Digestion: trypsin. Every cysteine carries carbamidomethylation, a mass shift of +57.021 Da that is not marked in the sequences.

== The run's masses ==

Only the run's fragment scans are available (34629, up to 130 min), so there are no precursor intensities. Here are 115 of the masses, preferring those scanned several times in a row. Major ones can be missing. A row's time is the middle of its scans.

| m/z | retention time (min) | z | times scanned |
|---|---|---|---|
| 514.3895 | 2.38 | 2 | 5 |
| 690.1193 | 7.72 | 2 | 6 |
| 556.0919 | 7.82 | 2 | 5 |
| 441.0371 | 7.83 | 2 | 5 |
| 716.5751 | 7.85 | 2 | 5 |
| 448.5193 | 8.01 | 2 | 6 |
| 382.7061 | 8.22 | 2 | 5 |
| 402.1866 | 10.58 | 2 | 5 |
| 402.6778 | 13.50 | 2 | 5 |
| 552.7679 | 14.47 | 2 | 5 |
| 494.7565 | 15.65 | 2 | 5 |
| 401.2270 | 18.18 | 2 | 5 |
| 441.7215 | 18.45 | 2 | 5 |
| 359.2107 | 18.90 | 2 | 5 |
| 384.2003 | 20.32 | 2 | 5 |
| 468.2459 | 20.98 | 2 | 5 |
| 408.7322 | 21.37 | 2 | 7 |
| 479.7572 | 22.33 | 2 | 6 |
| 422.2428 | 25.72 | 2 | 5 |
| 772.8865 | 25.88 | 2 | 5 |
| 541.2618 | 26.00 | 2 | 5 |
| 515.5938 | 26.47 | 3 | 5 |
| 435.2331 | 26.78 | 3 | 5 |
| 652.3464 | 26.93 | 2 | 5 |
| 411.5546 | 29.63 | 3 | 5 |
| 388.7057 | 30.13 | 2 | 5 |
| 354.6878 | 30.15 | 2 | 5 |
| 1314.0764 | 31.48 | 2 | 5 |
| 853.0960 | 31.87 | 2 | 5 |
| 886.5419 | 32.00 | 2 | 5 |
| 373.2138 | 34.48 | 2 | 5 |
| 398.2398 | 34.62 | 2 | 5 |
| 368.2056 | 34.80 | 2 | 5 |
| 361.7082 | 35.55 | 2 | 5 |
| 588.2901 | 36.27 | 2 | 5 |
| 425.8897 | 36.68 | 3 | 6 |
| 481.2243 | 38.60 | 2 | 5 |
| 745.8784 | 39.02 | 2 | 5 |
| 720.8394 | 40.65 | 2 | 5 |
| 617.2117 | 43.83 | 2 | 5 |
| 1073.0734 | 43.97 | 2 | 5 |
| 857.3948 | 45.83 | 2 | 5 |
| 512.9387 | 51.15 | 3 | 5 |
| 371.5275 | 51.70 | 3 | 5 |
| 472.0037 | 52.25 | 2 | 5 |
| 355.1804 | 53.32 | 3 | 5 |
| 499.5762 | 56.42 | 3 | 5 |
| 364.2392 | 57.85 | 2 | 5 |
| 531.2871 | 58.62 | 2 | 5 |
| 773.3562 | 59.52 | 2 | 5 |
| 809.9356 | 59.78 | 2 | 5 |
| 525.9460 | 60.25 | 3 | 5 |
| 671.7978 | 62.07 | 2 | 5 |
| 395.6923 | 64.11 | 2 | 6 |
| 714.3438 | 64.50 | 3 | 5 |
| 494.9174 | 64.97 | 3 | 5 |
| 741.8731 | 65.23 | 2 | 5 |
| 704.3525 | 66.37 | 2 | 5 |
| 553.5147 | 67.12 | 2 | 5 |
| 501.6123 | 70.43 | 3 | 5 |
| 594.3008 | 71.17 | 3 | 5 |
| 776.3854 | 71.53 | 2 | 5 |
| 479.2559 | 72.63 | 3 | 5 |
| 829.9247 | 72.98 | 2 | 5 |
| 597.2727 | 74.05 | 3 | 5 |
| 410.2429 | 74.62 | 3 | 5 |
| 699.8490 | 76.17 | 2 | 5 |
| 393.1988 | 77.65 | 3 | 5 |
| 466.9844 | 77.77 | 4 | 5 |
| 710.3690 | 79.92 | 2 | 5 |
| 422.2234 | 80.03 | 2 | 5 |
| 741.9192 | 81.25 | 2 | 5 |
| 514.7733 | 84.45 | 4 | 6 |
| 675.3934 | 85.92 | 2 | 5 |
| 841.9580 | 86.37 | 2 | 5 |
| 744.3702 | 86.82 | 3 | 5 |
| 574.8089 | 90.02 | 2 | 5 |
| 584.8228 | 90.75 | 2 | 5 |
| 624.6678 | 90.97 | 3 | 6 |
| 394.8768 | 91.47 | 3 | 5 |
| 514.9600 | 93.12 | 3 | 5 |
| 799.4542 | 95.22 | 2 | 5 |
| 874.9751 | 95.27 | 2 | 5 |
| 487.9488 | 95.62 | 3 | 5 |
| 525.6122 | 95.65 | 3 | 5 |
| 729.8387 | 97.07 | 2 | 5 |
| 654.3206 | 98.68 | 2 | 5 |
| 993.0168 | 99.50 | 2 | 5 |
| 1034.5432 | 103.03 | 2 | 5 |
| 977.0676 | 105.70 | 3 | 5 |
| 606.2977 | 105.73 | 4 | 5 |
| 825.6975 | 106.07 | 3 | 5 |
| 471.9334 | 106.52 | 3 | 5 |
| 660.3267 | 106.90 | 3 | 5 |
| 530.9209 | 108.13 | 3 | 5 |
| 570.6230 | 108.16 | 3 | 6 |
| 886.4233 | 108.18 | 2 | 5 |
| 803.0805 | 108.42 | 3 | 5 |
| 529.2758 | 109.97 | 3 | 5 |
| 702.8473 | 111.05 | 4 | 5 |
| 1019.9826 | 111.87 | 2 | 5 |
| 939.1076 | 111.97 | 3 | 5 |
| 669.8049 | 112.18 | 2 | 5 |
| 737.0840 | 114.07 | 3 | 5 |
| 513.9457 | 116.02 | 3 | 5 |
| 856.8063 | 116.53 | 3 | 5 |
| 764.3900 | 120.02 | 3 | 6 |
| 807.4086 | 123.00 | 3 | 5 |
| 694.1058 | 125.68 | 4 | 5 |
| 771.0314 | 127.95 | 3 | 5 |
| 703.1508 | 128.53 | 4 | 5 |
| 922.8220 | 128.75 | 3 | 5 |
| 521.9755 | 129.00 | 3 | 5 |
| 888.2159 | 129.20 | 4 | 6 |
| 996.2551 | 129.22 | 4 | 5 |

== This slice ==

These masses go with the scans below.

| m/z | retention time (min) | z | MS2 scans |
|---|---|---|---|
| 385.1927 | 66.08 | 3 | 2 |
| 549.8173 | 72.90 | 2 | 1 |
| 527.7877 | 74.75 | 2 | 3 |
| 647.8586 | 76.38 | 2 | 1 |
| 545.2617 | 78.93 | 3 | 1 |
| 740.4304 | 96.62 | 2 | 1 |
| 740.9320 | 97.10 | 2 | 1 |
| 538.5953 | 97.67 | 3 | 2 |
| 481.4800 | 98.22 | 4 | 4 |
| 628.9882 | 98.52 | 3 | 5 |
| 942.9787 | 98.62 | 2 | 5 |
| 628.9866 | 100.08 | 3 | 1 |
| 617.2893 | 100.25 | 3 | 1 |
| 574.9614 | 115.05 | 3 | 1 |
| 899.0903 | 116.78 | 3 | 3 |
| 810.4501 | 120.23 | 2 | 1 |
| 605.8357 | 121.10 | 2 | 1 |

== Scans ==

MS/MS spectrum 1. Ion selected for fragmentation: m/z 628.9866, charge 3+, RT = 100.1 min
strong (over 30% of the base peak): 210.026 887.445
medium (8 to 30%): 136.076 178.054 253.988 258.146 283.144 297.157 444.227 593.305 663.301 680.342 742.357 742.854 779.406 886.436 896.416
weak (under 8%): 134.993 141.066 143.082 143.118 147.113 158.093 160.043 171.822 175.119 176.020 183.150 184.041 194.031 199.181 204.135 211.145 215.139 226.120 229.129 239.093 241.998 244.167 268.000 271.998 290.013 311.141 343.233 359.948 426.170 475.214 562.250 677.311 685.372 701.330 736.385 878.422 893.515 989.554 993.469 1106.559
Leading candidate: FYDLNKDPIVSPYTGR
Chance of being right: 99%
Annotation:
ion	m/z
imm. Y	136.076
y1-17	158.093
y1	175.119
a2	283.144
y5(2+)	297.157
b2	311.141
b3	426.170
y5	593.305
y6-17	663.301
y6	680.342
y7	779.406
b7	896.416
y9	989.554
b8	993.469
b9	1106.559

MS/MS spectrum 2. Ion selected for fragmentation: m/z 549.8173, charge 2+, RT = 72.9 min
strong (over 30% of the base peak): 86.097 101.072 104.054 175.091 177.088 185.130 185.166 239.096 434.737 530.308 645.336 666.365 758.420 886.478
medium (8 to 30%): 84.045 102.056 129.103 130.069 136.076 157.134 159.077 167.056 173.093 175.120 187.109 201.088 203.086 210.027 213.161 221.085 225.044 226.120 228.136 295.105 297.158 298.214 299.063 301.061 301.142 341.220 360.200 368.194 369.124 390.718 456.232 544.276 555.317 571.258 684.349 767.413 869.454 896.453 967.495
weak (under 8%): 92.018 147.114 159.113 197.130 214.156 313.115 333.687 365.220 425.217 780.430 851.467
Leading candidate: LVQLDGLGQR
Chance of being right: 99%
Annotation:
ion	m/z
imm. Q-17	84.045
imm. L/I	86.097
imm. Q	101.072
y1	175.120
a2	185.166
b2	213.161
GLG internal	228.136
b3	341.220
y3	360.200
y8-18(2+)	434.737
y5	530.308
y6	645.336
y7	758.420
y8-17	869.454
y8	886.478
Apparently also in the isolation window: MAETPGFFAK, 2+, precursor 549.77. Ions: y1 147.114, b2 203.086, y3 365.220, y6 666.365, y7 767.413, y8 896.453, y9 967.495

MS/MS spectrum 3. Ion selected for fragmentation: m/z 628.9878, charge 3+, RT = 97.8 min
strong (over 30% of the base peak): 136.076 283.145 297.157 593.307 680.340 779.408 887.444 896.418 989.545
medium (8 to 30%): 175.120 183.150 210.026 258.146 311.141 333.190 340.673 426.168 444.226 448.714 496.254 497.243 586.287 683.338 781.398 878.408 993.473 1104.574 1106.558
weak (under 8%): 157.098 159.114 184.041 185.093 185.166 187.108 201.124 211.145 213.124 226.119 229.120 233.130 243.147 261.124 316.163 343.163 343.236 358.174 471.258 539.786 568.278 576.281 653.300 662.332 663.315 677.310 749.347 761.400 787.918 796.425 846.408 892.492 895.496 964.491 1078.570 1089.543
Same precursor as scan 1, but 2 min earlier. Shared peaks include that scan's b8, b9, y1, y5, y5(2+), y6, y7 and y9.
Leading candidate: FYDLNKDPIVSPYTGR
Chance of being right: 99%
Annotation:
ion	m/z
imm. Y	136.076
SP-28 internal	157.098
VS-28 internal	159.114
y1	175.120
PI-28 internal	183.150
SP internal	185.093
VS internal	187.108
DL-28 internal	201.124
PI internal	211.145
DL internal	229.120
PY-28 internal	233.130
NK internal	243.147
PY internal	261.124
a2	283.145
y5(2+)	297.157
b2	311.141
y3-17	316.163
y3	333.190
y6(2+)	340.673
DLN internal	343.163
NKD internal	358.174
b3	426.168
b7(2+)	448.714
DLNK internal	471.258
y4	496.254
b8(2+)	497.243
y5-17	576.281
y5	593.307
b5	653.300
y6-18	662.332
y6-17	663.315
y6	680.340
y7-18	761.400
y7	779.408
b6	781.398
y14(2+)	787.918
b7-18	878.408
y8	892.492
b7	896.418
y9	989.545
b8	993.473
y10	1104.574
b9	1106.558

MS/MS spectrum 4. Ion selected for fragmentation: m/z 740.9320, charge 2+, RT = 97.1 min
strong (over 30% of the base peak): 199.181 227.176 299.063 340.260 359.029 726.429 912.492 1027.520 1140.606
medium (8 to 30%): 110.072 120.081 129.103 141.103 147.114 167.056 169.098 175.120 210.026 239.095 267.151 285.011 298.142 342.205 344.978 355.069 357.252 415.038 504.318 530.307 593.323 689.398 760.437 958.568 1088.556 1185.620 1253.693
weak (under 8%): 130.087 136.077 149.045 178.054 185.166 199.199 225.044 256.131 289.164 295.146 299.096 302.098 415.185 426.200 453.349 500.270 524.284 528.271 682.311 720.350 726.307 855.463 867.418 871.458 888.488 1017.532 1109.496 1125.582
Leading candidate: IILIDGEPVGAINR isolated at M+1
Chance of being right: 99%
Annotation:
ion	m/z
y1	175.120
a2	199.181
b2	227.176
y2	289.164
DGE internal	302.098
b3	340.260
LID internal	342.205
IDGE internal	415.185
b4	453.349
y5	530.307
y7	726.429
y8	855.463
y9	912.492
y10	1027.520
y11	1140.606
y12	1253.693

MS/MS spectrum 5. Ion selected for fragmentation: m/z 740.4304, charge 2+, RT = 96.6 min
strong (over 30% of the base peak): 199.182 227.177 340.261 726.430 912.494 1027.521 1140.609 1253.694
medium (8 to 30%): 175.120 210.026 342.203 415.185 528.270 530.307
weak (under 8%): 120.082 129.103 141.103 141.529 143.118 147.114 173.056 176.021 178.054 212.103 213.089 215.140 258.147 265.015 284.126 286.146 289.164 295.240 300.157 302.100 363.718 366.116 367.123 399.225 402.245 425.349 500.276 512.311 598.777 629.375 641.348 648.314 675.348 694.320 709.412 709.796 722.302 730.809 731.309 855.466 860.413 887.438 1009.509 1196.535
Leading candidate: IILIDGEPVGAINR
Chance of being right: 99%
Annotation:
ion	m/z
DG internal	173.056
y1	175.120
a2	199.182
b2	227.177
GEP internal	284.126
y2	289.164
DGE internal	302.100
b3	340.261
LID internal	342.203
y7(2+)	363.718
LIDG internal	399.225
y3	402.245
IDGE internal	415.185
y5	530.307
y6	629.375
y7	726.430
y8	855.466
y9	912.494
y10-18	1009.509
y10	1027.521
y11	1140.609
y12	1253.694

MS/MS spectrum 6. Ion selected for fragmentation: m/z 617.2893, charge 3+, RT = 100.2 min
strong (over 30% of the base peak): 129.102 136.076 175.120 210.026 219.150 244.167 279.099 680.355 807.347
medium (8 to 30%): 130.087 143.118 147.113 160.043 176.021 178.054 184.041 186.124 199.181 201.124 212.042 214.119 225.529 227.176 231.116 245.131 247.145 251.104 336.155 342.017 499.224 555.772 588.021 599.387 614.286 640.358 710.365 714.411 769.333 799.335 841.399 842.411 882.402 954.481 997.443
Leading candidate: FVQFSMLDSDGPVHDR
Chance of being right: 90%
Annotation:
ion	m/z
y1	175.120
a2	219.150
b2	247.145
y9(2+)	499.224
y10(2+)	555.772
y6	680.355
y8	882.402
y9	997.443

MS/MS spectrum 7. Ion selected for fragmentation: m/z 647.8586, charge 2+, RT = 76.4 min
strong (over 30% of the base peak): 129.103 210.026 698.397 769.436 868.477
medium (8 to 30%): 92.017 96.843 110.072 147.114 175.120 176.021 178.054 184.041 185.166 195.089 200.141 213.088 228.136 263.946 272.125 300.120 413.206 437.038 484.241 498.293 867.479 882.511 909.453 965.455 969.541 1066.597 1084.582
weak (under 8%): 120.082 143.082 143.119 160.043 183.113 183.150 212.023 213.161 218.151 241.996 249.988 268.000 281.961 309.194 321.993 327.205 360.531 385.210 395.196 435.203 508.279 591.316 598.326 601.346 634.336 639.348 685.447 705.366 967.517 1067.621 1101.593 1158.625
Leading candidate: LPDSIAPGLNAAR
Chance of being right: 99%
Annotation:
ion	m/z
y1	175.120
a2	183.150
PDS internal	300.120
a4	385.210
b4-18	395.196
b4	413.206
PDSIA internal	484.241
b5-18	508.279
y12(2+)	591.316
y6	601.346
prec-17(2+)	639.348
y7	698.397
y8	769.436
y9	882.511
y10	969.541
y11	1084.582

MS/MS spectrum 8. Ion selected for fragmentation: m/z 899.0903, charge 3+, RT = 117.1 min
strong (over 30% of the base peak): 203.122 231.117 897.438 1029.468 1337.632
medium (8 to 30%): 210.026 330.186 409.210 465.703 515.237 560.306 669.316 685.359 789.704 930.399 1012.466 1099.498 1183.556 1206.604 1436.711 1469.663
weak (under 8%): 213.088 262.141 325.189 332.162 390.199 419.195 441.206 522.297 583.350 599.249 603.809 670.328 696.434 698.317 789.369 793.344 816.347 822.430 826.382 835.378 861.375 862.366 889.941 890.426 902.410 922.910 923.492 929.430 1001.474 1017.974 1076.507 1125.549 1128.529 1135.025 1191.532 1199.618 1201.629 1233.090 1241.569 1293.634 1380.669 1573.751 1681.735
Leading candidate: MVVPAYSASSEHVPDIDPDYLFDK
Chance of being right: 99%
Annotation:
ion	m/z
a2	203.122
PD internal	213.088
b2	231.117
y2	262.141
b3	330.186
PAY internal	332.162
y3	409.210
PAYS internal	419.195
y4	522.297
y11(2+)	669.316
y5	685.359
y21(3+)	789.369
y21(3+) isotope	789.704
y7	897.438
y8	1012.466
y18(2+)	1017.974
y19(2+)	1099.498
y9	1125.549
y20(2+)	1135.025
y21(2+)	1183.556
y22(2+)	1233.090
b12-18	1241.569
y11	1337.632
y12	1436.711
y13	1573.751

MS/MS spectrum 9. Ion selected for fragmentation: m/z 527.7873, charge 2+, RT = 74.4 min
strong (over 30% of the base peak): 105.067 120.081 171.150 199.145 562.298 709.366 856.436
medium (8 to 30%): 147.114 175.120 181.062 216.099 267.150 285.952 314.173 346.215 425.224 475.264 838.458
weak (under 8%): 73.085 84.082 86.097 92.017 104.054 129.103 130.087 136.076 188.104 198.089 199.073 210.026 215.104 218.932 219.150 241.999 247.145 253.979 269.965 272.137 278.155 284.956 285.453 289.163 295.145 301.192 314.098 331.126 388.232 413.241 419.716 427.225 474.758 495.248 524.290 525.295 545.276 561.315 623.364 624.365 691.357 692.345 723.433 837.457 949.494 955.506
Leading candidate: VVFFSSVNR
Chance of being right: 99%
Annotation:
ion	m/z
imm. F	120.081
a2	171.150
y1	175.120
b2	199.145
VF-28 internal	219.150
VF internal	247.145
FF-28 internal	267.150
y2-17	272.137
y2	289.163
FF internal	295.145
b3	346.215
y3	388.232
y7-18(2+)	419.716
y4	475.264
y5-17	545.276
y5	562.298
y6-18	691.357
y6-17	692.345
y6	709.366
y7	856.436
y8	955.506
Apparently also in the isolation window: SQDVVVFMK, 2+, precursor 526.78. Ions: y1 147.114, b2 216.099, y2 278.155, b3 331.126, y3 425.224, y4 524.290, y5 623.364, y7 837.457

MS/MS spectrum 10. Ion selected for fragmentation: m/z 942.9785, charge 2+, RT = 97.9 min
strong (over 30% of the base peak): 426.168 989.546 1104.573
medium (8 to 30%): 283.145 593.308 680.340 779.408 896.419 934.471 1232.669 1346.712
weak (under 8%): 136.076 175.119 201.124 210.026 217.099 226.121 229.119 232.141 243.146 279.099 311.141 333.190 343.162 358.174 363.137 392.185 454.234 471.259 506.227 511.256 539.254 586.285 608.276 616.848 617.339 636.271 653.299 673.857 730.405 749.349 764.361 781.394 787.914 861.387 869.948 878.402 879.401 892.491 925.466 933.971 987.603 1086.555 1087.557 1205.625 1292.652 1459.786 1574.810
The same neutral mass as scan 3, at another charge and at about the same time. Shared peaks include scan 3's y3, y5, y6, y7, y8, y9, y10 and y14(2+).
Leading candidate: FYDLNKDPIVSPYTGR
Chance of being right: 99%
Annotation:
ion	m/z
imm. Y	136.076
y1	175.119
DL-28 internal	201.124
DL internal	229.119
y2	232.141
NK internal	243.146
YD internal	279.099
a2	283.145
b2	311.141
y3	333.190
DLN internal	343.162
NKD internal	358.174
YDL internal	392.185
b3	426.168
DLNK internal	471.259
YDLN internal	506.227
a4	511.256
b4	539.254
y5	593.308
b5-17	636.271
b5	653.299
y12(2+)	673.857
y6	680.340
y13(2+)	730.405
b6-17	764.361
y7	779.408
b6	781.394
y14(2+)	787.914
b7-18	878.402
b7-17	879.401
y8	892.491
b7	896.419
prec-18(2+)	933.971
prec-17(2+)	934.471
y9	989.546
y10-18	1086.555
y10-17	1087.557
y10	1104.573
b10	1205.625
y11	1232.669
b11	1292.652
y12	1346.712
y13	1459.786
y14	1574.810

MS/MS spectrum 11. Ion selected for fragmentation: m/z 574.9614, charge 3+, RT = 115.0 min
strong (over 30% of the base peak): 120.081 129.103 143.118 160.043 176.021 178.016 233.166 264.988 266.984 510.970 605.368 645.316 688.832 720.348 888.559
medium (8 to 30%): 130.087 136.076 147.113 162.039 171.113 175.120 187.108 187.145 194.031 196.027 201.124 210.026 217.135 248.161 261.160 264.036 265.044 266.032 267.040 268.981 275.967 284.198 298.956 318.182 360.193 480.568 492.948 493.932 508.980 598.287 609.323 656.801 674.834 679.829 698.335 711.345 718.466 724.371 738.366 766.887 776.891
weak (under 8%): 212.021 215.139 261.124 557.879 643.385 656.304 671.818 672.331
Leading candidate: GLLPFPAINVNDSVTK plus a calcium ion in place of two protons (+37.947 Da), site not determined
Chance of being right: 40%
Alternative assignments: other (60%)
Annotation:
ion	m/z
imm. F	120.081
y1-18	129.103
y1-17	130.087
a2	143.118
y1	147.113
b2	171.113
y2	248.161
b3	284.198
y13(3+)	480.568
y11(2+)	598.287
y12(2+)	671.818
y13-18(2+)	711.345
y13(2+)	720.348
y14(2+)	776.891

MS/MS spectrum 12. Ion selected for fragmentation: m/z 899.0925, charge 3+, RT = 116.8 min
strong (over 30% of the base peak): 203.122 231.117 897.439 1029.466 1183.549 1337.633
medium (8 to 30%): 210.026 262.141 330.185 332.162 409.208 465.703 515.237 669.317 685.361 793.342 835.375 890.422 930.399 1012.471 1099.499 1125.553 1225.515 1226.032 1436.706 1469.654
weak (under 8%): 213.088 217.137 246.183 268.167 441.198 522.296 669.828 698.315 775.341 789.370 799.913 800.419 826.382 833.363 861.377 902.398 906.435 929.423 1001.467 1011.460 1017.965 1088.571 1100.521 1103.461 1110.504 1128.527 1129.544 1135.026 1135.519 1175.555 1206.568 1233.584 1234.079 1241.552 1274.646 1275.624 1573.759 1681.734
Same precursor as scan 8 and at about the same time. Shared peaks include that scan's y11(2+), y12, y13, y18(2+), y19(2+), y20(2+), y21(2+) and y21(3+).
Leading candidate: MVVPAYSASSEHVPDIDPDYLFDK
Chance of being right: 99%
Annotation:
ion	m/z
a2	203.122
PD internal	213.088
b2	231.117
y2	262.141
VPA internal	268.167
b3	330.185
PAY internal	332.162
y3	409.208
PDID internal	441.198
y4	522.296
y11(2+)	669.317
y5	685.361
y21(3+)	789.370
y7	897.439
b9	906.435
y8	1012.471
y18(2+)	1017.965
y19(2+)	1099.499
y9	1125.553
y20(2+)	1135.026
y21(2+)	1183.549
b12-18	1241.552
y11	1337.633
y12	1436.706
y13	1573.759

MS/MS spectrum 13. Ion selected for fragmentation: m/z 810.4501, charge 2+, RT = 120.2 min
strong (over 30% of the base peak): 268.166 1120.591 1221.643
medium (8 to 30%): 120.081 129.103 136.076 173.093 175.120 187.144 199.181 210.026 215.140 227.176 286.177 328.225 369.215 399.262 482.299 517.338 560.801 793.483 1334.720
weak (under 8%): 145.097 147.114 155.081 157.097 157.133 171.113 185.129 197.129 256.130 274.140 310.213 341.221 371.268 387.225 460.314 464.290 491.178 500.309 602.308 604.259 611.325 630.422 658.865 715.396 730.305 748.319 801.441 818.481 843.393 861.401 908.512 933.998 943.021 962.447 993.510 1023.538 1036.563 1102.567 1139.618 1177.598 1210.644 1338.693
Leading candidate: ATILTPDDYLGSILK
Chance of being right: 99%
Annotation:
ion	m/z
y1-18	129.103
imm. Y	136.076
a2	145.097
y1	147.114
b2-18	155.081
LG internal	171.113
b2	173.093
TI-28 internal	187.144
TI-18 internal	197.129
IL-28 internal	199.181
TI internal	215.140
IL internal	227.176
b3-18	268.166
b3	286.177
TIL-18 internal	310.213
TIL internal	328.225
a4	371.268
b4	399.262
y4	460.314
b5-18	482.299
PDDY internal	491.178
b5	500.309
y5	517.338
y10(2+)	560.801
PDDYL internal	604.259
y11(2+)	611.325
y6	630.422
y12-18(2+)	658.865
y13-18(2+)	715.396
y7	793.483
prec-18(2+)	801.441
y8	908.512
y9	1023.538
y10	1120.591
y11	1221.643
y12	1334.720

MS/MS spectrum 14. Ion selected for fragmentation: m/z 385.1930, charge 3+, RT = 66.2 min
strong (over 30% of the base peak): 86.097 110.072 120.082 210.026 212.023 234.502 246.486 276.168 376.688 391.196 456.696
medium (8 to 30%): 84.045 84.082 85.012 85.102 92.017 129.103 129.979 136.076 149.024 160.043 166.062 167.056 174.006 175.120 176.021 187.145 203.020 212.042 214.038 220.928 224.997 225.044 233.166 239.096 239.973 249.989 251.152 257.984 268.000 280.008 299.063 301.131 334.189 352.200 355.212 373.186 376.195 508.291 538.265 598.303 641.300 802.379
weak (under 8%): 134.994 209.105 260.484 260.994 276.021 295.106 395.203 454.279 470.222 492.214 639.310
Leading candidate: TIHYTFDTR
Chance of being right: 99%
Annotation:
ion	m/z
imm. L/I	86.097
imm. H	110.072
imm. F	120.082
imm. Y	136.076
y1	175.120
a2	187.145
y2	276.168
b3-18	334.189
b3	352.200
y3-18	373.186
y3	391.196
y7(2+)	470.222
y4	538.265
b5-18	598.303
y5	639.310
y6	802.379

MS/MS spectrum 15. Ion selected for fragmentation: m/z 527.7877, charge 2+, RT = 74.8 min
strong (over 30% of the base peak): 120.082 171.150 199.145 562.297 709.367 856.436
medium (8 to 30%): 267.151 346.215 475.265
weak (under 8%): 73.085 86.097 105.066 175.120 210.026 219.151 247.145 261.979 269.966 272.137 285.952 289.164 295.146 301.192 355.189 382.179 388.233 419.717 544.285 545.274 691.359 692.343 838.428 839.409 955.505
Same precursor as scan 9 and at about the same time. Recurring here: that scan's y1, y2, y3, y4, y5, y6, y7 and y8.
Leading candidate: VVFFSSVNR
Chance of being right: 99%
Annotation:
ion	m/z
imm. F	120.082
a2	171.150
y1	175.120
b2	199.145
VF-28 internal	219.151
VF internal	247.145
FF-28 internal	267.151
y2-17	272.137
y2	289.164
FF internal	295.146
b3	346.215
y6(2+)	355.189
FFS internal	382.179
y3	388.233
y7-18(2+)	419.717
y4	475.265
y5-18	544.285
y5-17	545.274
y5	562.297
y6-18	691.359
y6-17	692.343
y6	709.367
y7-18	838.428
y7-17	839.409
y7	856.436
y8	955.505

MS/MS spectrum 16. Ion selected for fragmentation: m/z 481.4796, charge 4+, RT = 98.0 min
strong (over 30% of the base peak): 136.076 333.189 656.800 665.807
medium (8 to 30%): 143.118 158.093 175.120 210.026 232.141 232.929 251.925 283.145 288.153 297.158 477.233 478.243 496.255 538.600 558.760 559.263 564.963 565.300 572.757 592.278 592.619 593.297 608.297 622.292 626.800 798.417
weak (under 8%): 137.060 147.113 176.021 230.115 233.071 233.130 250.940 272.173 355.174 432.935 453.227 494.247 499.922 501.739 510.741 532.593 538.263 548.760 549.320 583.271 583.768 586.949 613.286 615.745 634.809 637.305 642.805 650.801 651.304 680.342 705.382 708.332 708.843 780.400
Against scan 10, this peptide measures about 37.95 Da heavier. The peaks in common include that scan's y1, y2, y3 and y6.
Leading candidate: FYDLNKDPIVSPYTGR plus a calcium ion in place of two protons (+37.947 Da), site not determined
Chance of being right: 90%
Annotation:
ion	m/z
imm. Y	136.076
y1-17	158.093
y1	175.120
y2	232.141
a2	283.145
y5-18(2+)	288.153
y5(2+)	297.158
y3	333.189
y4-18	478.243
y4	496.255
y14(3+)	538.263
y14(3+) isotope	538.600
b9(2+)	572.757
y15(3+)	592.619
b10-18(2+)	613.286
b10(2+)	622.292
b11-18(2+)	656.800
b11(2+)	665.807
y6	680.342

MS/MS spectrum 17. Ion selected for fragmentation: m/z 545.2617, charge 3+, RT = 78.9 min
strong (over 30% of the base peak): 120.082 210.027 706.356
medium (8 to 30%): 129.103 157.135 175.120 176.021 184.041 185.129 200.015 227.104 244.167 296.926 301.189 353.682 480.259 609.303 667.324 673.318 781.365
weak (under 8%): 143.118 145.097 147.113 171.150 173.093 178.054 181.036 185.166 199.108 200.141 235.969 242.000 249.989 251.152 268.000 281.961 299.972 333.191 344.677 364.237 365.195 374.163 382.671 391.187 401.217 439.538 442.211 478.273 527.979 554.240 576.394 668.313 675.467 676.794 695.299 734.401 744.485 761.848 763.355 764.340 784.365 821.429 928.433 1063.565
Leading candidate: NLHSTNNFPEFTGR
Chance of being right: 99%
Annotation:
ion	m/z
imm. F	120.082
y1	175.120
PE-28 internal	199.108
a2	200.141
PE internal	227.104
LH internal	251.152
y3	333.191
y6-18(2+)	344.677
y6(2+)	353.682
b3	365.195
b7-17(2+)	382.671
b7(2+)	391.187
y4	480.259
y5	609.303
b6	667.324
y6	706.356
b7-18	763.355
b7-17	764.340
b7	781.365
b8	928.433

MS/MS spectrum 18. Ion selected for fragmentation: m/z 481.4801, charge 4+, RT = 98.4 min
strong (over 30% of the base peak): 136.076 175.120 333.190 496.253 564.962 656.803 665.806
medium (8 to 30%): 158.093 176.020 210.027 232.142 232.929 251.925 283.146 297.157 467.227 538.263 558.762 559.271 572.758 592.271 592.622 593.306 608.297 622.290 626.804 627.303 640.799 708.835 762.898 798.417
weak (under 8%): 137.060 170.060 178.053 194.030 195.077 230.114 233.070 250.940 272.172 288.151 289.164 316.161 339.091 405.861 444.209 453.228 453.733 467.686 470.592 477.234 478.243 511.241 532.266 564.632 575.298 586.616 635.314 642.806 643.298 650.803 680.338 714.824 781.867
Same precursor as scan 16 and at about the same time. Recurring here: that scan's y1, y2, y3, y4, y5(2+), y6, y14(3+) and y15(3+).
Leading candidate: FYDLNKDPIVSPYTGR plus a calcium ion in place of two protons (+37.947 Da), site not determined
Chance of being right: 90%
Annotation:
ion	m/z
imm. Y	136.076
y1-17	158.093
y1	175.120
y2	232.142
a2	283.146
y5-18(2+)	288.151
y5(2+)	297.157
y3-17	316.161
y3	333.190
b7(2+)	467.686
y4-18	478.243
y4	496.253
y14(3+)	538.263
b9(2+)	572.758
y5-18	575.298
y15(3+)	592.622
y5	593.306
b10(2+)	622.290
b11-18(2+)	656.803
b11(2+)	665.806
y6	680.338

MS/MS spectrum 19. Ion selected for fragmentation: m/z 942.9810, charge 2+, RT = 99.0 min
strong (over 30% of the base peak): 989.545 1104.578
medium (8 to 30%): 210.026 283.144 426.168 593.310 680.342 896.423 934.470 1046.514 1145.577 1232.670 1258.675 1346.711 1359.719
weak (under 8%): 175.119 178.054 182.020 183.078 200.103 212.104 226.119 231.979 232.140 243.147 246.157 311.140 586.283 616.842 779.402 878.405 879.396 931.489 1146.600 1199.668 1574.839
The same precursor as scan 10. The peaks in common include scan 10's y5, y6, y7, y9, y10, y11, y12 and y14.
Leading candidate: FYDLNKDPIVSPYTGR
Chance of being right: 99%
Annotation:
ion	m/z
y1	175.119
y2	232.140
NK internal	243.147
a2	283.144
b2	311.140
b3	426.168
y5	593.310
y11(2+)	616.842
y6	680.342
y7	779.402
b7-18	878.405
b7-17	879.396
b7	896.423
prec-17(2+)	934.470
y9	989.545
y10	1104.578
y11	1232.670
y12	1346.711
y14	1574.839

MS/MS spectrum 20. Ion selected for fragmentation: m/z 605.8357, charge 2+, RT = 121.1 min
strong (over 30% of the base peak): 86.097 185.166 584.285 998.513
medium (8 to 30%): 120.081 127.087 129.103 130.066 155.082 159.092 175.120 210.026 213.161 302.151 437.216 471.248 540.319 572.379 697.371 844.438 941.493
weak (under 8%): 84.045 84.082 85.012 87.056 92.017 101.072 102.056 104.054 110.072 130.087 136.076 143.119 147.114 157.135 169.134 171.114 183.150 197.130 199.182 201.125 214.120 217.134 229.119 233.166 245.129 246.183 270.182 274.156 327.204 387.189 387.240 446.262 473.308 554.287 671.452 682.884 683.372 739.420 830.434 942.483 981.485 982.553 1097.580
Leading candidate: LVGPFIFFDR
Chance of being right: 99%
Annotation:
ion	m/z
imm. L/I	86.097
imm. F	120.081
GP-28 internal	127.087
GP internal	155.082
y1	175.120
a2	185.166
b2	213.161
PF-28 internal	217.134
PF internal	245.129
b3	270.182
GPF internal	302.151
y3	437.216
y7(2+)	471.248
y4	584.285
y5	697.371
y6	844.438
y7	941.493
y8-17	981.485
y8	998.513
y9	1097.580
Apparently also in the isolation window: IGTDLGLGNDWVVNIVK, 3+, precursor 605.00. Ions: y1 147.114, b2 171.114, y2 246.183, b4 387.189, y4 473.308, y5 572.379, y6 671.452

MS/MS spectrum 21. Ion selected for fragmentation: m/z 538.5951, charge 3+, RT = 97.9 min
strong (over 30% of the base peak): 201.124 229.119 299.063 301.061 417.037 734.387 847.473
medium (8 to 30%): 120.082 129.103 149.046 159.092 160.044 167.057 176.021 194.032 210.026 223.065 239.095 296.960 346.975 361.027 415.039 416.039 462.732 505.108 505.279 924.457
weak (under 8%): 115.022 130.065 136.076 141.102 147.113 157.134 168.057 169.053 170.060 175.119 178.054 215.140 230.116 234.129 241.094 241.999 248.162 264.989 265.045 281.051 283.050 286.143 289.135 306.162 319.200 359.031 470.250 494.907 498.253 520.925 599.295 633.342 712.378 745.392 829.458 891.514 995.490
Leading candidate: WFEGVAPDLEAHSR
Chance of being right: 90%
Annotation:
ion	m/z
imm. F	120.082
imm. W	159.092
y1	175.119
a2	306.162
y8(2+)	462.732
y4	470.250
y9(2+)	498.253
y5	599.295
y6	712.378
y8	924.457
y9	995.490

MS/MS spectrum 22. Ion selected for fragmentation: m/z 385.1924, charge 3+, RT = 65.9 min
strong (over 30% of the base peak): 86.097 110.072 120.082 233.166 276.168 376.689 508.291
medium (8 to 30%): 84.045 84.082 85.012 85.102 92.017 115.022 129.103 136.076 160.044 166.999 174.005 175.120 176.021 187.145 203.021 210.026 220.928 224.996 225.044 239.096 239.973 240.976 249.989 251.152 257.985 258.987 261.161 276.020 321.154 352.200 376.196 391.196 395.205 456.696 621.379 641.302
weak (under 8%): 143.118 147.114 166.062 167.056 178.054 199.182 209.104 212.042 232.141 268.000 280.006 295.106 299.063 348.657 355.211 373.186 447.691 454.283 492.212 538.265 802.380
Same precursor as scan 14 and at about the same time. Shared peaks include scan 14's b3, y1, y2, y3, y4 and y6.
Leading candidate: TIHYTFDTR
Chance of being right: 99%
Annotation:
ion	m/z
imm. L/I	86.097
imm. H	110.072
imm. F	120.082
imm. Y	136.076
y1	175.120
a2	187.145
y2	276.168
b3	352.200
y3-18	373.186
y3	391.196
y4	538.265
y6	802.380

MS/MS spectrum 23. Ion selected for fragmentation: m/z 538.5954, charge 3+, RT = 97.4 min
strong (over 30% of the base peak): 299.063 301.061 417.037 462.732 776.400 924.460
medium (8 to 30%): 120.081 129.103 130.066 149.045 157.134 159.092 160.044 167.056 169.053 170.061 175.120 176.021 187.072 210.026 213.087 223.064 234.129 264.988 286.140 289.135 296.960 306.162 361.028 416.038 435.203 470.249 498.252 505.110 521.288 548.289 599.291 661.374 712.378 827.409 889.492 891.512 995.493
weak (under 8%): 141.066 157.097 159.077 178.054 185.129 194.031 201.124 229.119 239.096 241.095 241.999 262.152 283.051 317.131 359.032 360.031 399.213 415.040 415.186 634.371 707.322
Same precursor as scan 21. Recurring here: that scan's y1, y4, y5, y6, y8, y8(2+), y9 and y9(2+).
Leading candidate: WFEGVAPDLEAHSR
Chance of being right: 99%
Annotation:
ion	m/z
imm. F	120.081
imm. W	159.092
y1	175.120
y2	262.152
EGV internal	286.140
a2	306.162
y3	399.213
a3	435.203
y8(2+)	462.732
y4	470.249
y9(2+)	498.252
y5	599.291
y6	712.378
y7	827.409
y8	924.460
y9	995.493

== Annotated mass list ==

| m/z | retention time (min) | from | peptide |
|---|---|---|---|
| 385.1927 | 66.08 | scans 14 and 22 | TIHYTFDTR |
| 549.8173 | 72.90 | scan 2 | LVQLDGLGQR |
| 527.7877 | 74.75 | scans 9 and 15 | VVFFSSVNR |
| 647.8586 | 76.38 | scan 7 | LPDSIAPGLNAAR |
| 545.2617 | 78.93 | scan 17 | NLHSTNNFPEFTGR |
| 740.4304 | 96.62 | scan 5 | IILIDGEPVGAINR |
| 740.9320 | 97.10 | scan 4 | IILIDGEPVGAINR isolated at M+1 |
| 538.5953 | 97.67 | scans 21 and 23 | WFEGVAPDLEAHSR |
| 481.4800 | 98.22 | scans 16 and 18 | FYDLNKDPIVSPYTGR and a calcium ion in place of two protons (+37.947 Da), position not fixed by the fragments |
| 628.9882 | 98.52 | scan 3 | FYDLNKDPIVSPYTGR |
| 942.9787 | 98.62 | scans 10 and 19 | FYDLNKDPIVSPYTGR |
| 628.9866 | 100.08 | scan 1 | FYDLNKDPIVSPYTGR |
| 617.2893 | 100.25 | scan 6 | FVQFSMLDSDGPVHDR |
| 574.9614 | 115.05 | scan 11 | GLLPFPAINVNDSVTK + a calcium ion in place of two protons (+37.947 Da) (site open) (only a guess) |
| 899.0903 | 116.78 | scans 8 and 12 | MVVPAYSASSEHVPDIDPDYLFDK |
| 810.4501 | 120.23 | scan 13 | ATILTPDDYLGSILK |
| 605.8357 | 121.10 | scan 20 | LVGPFIFFDR |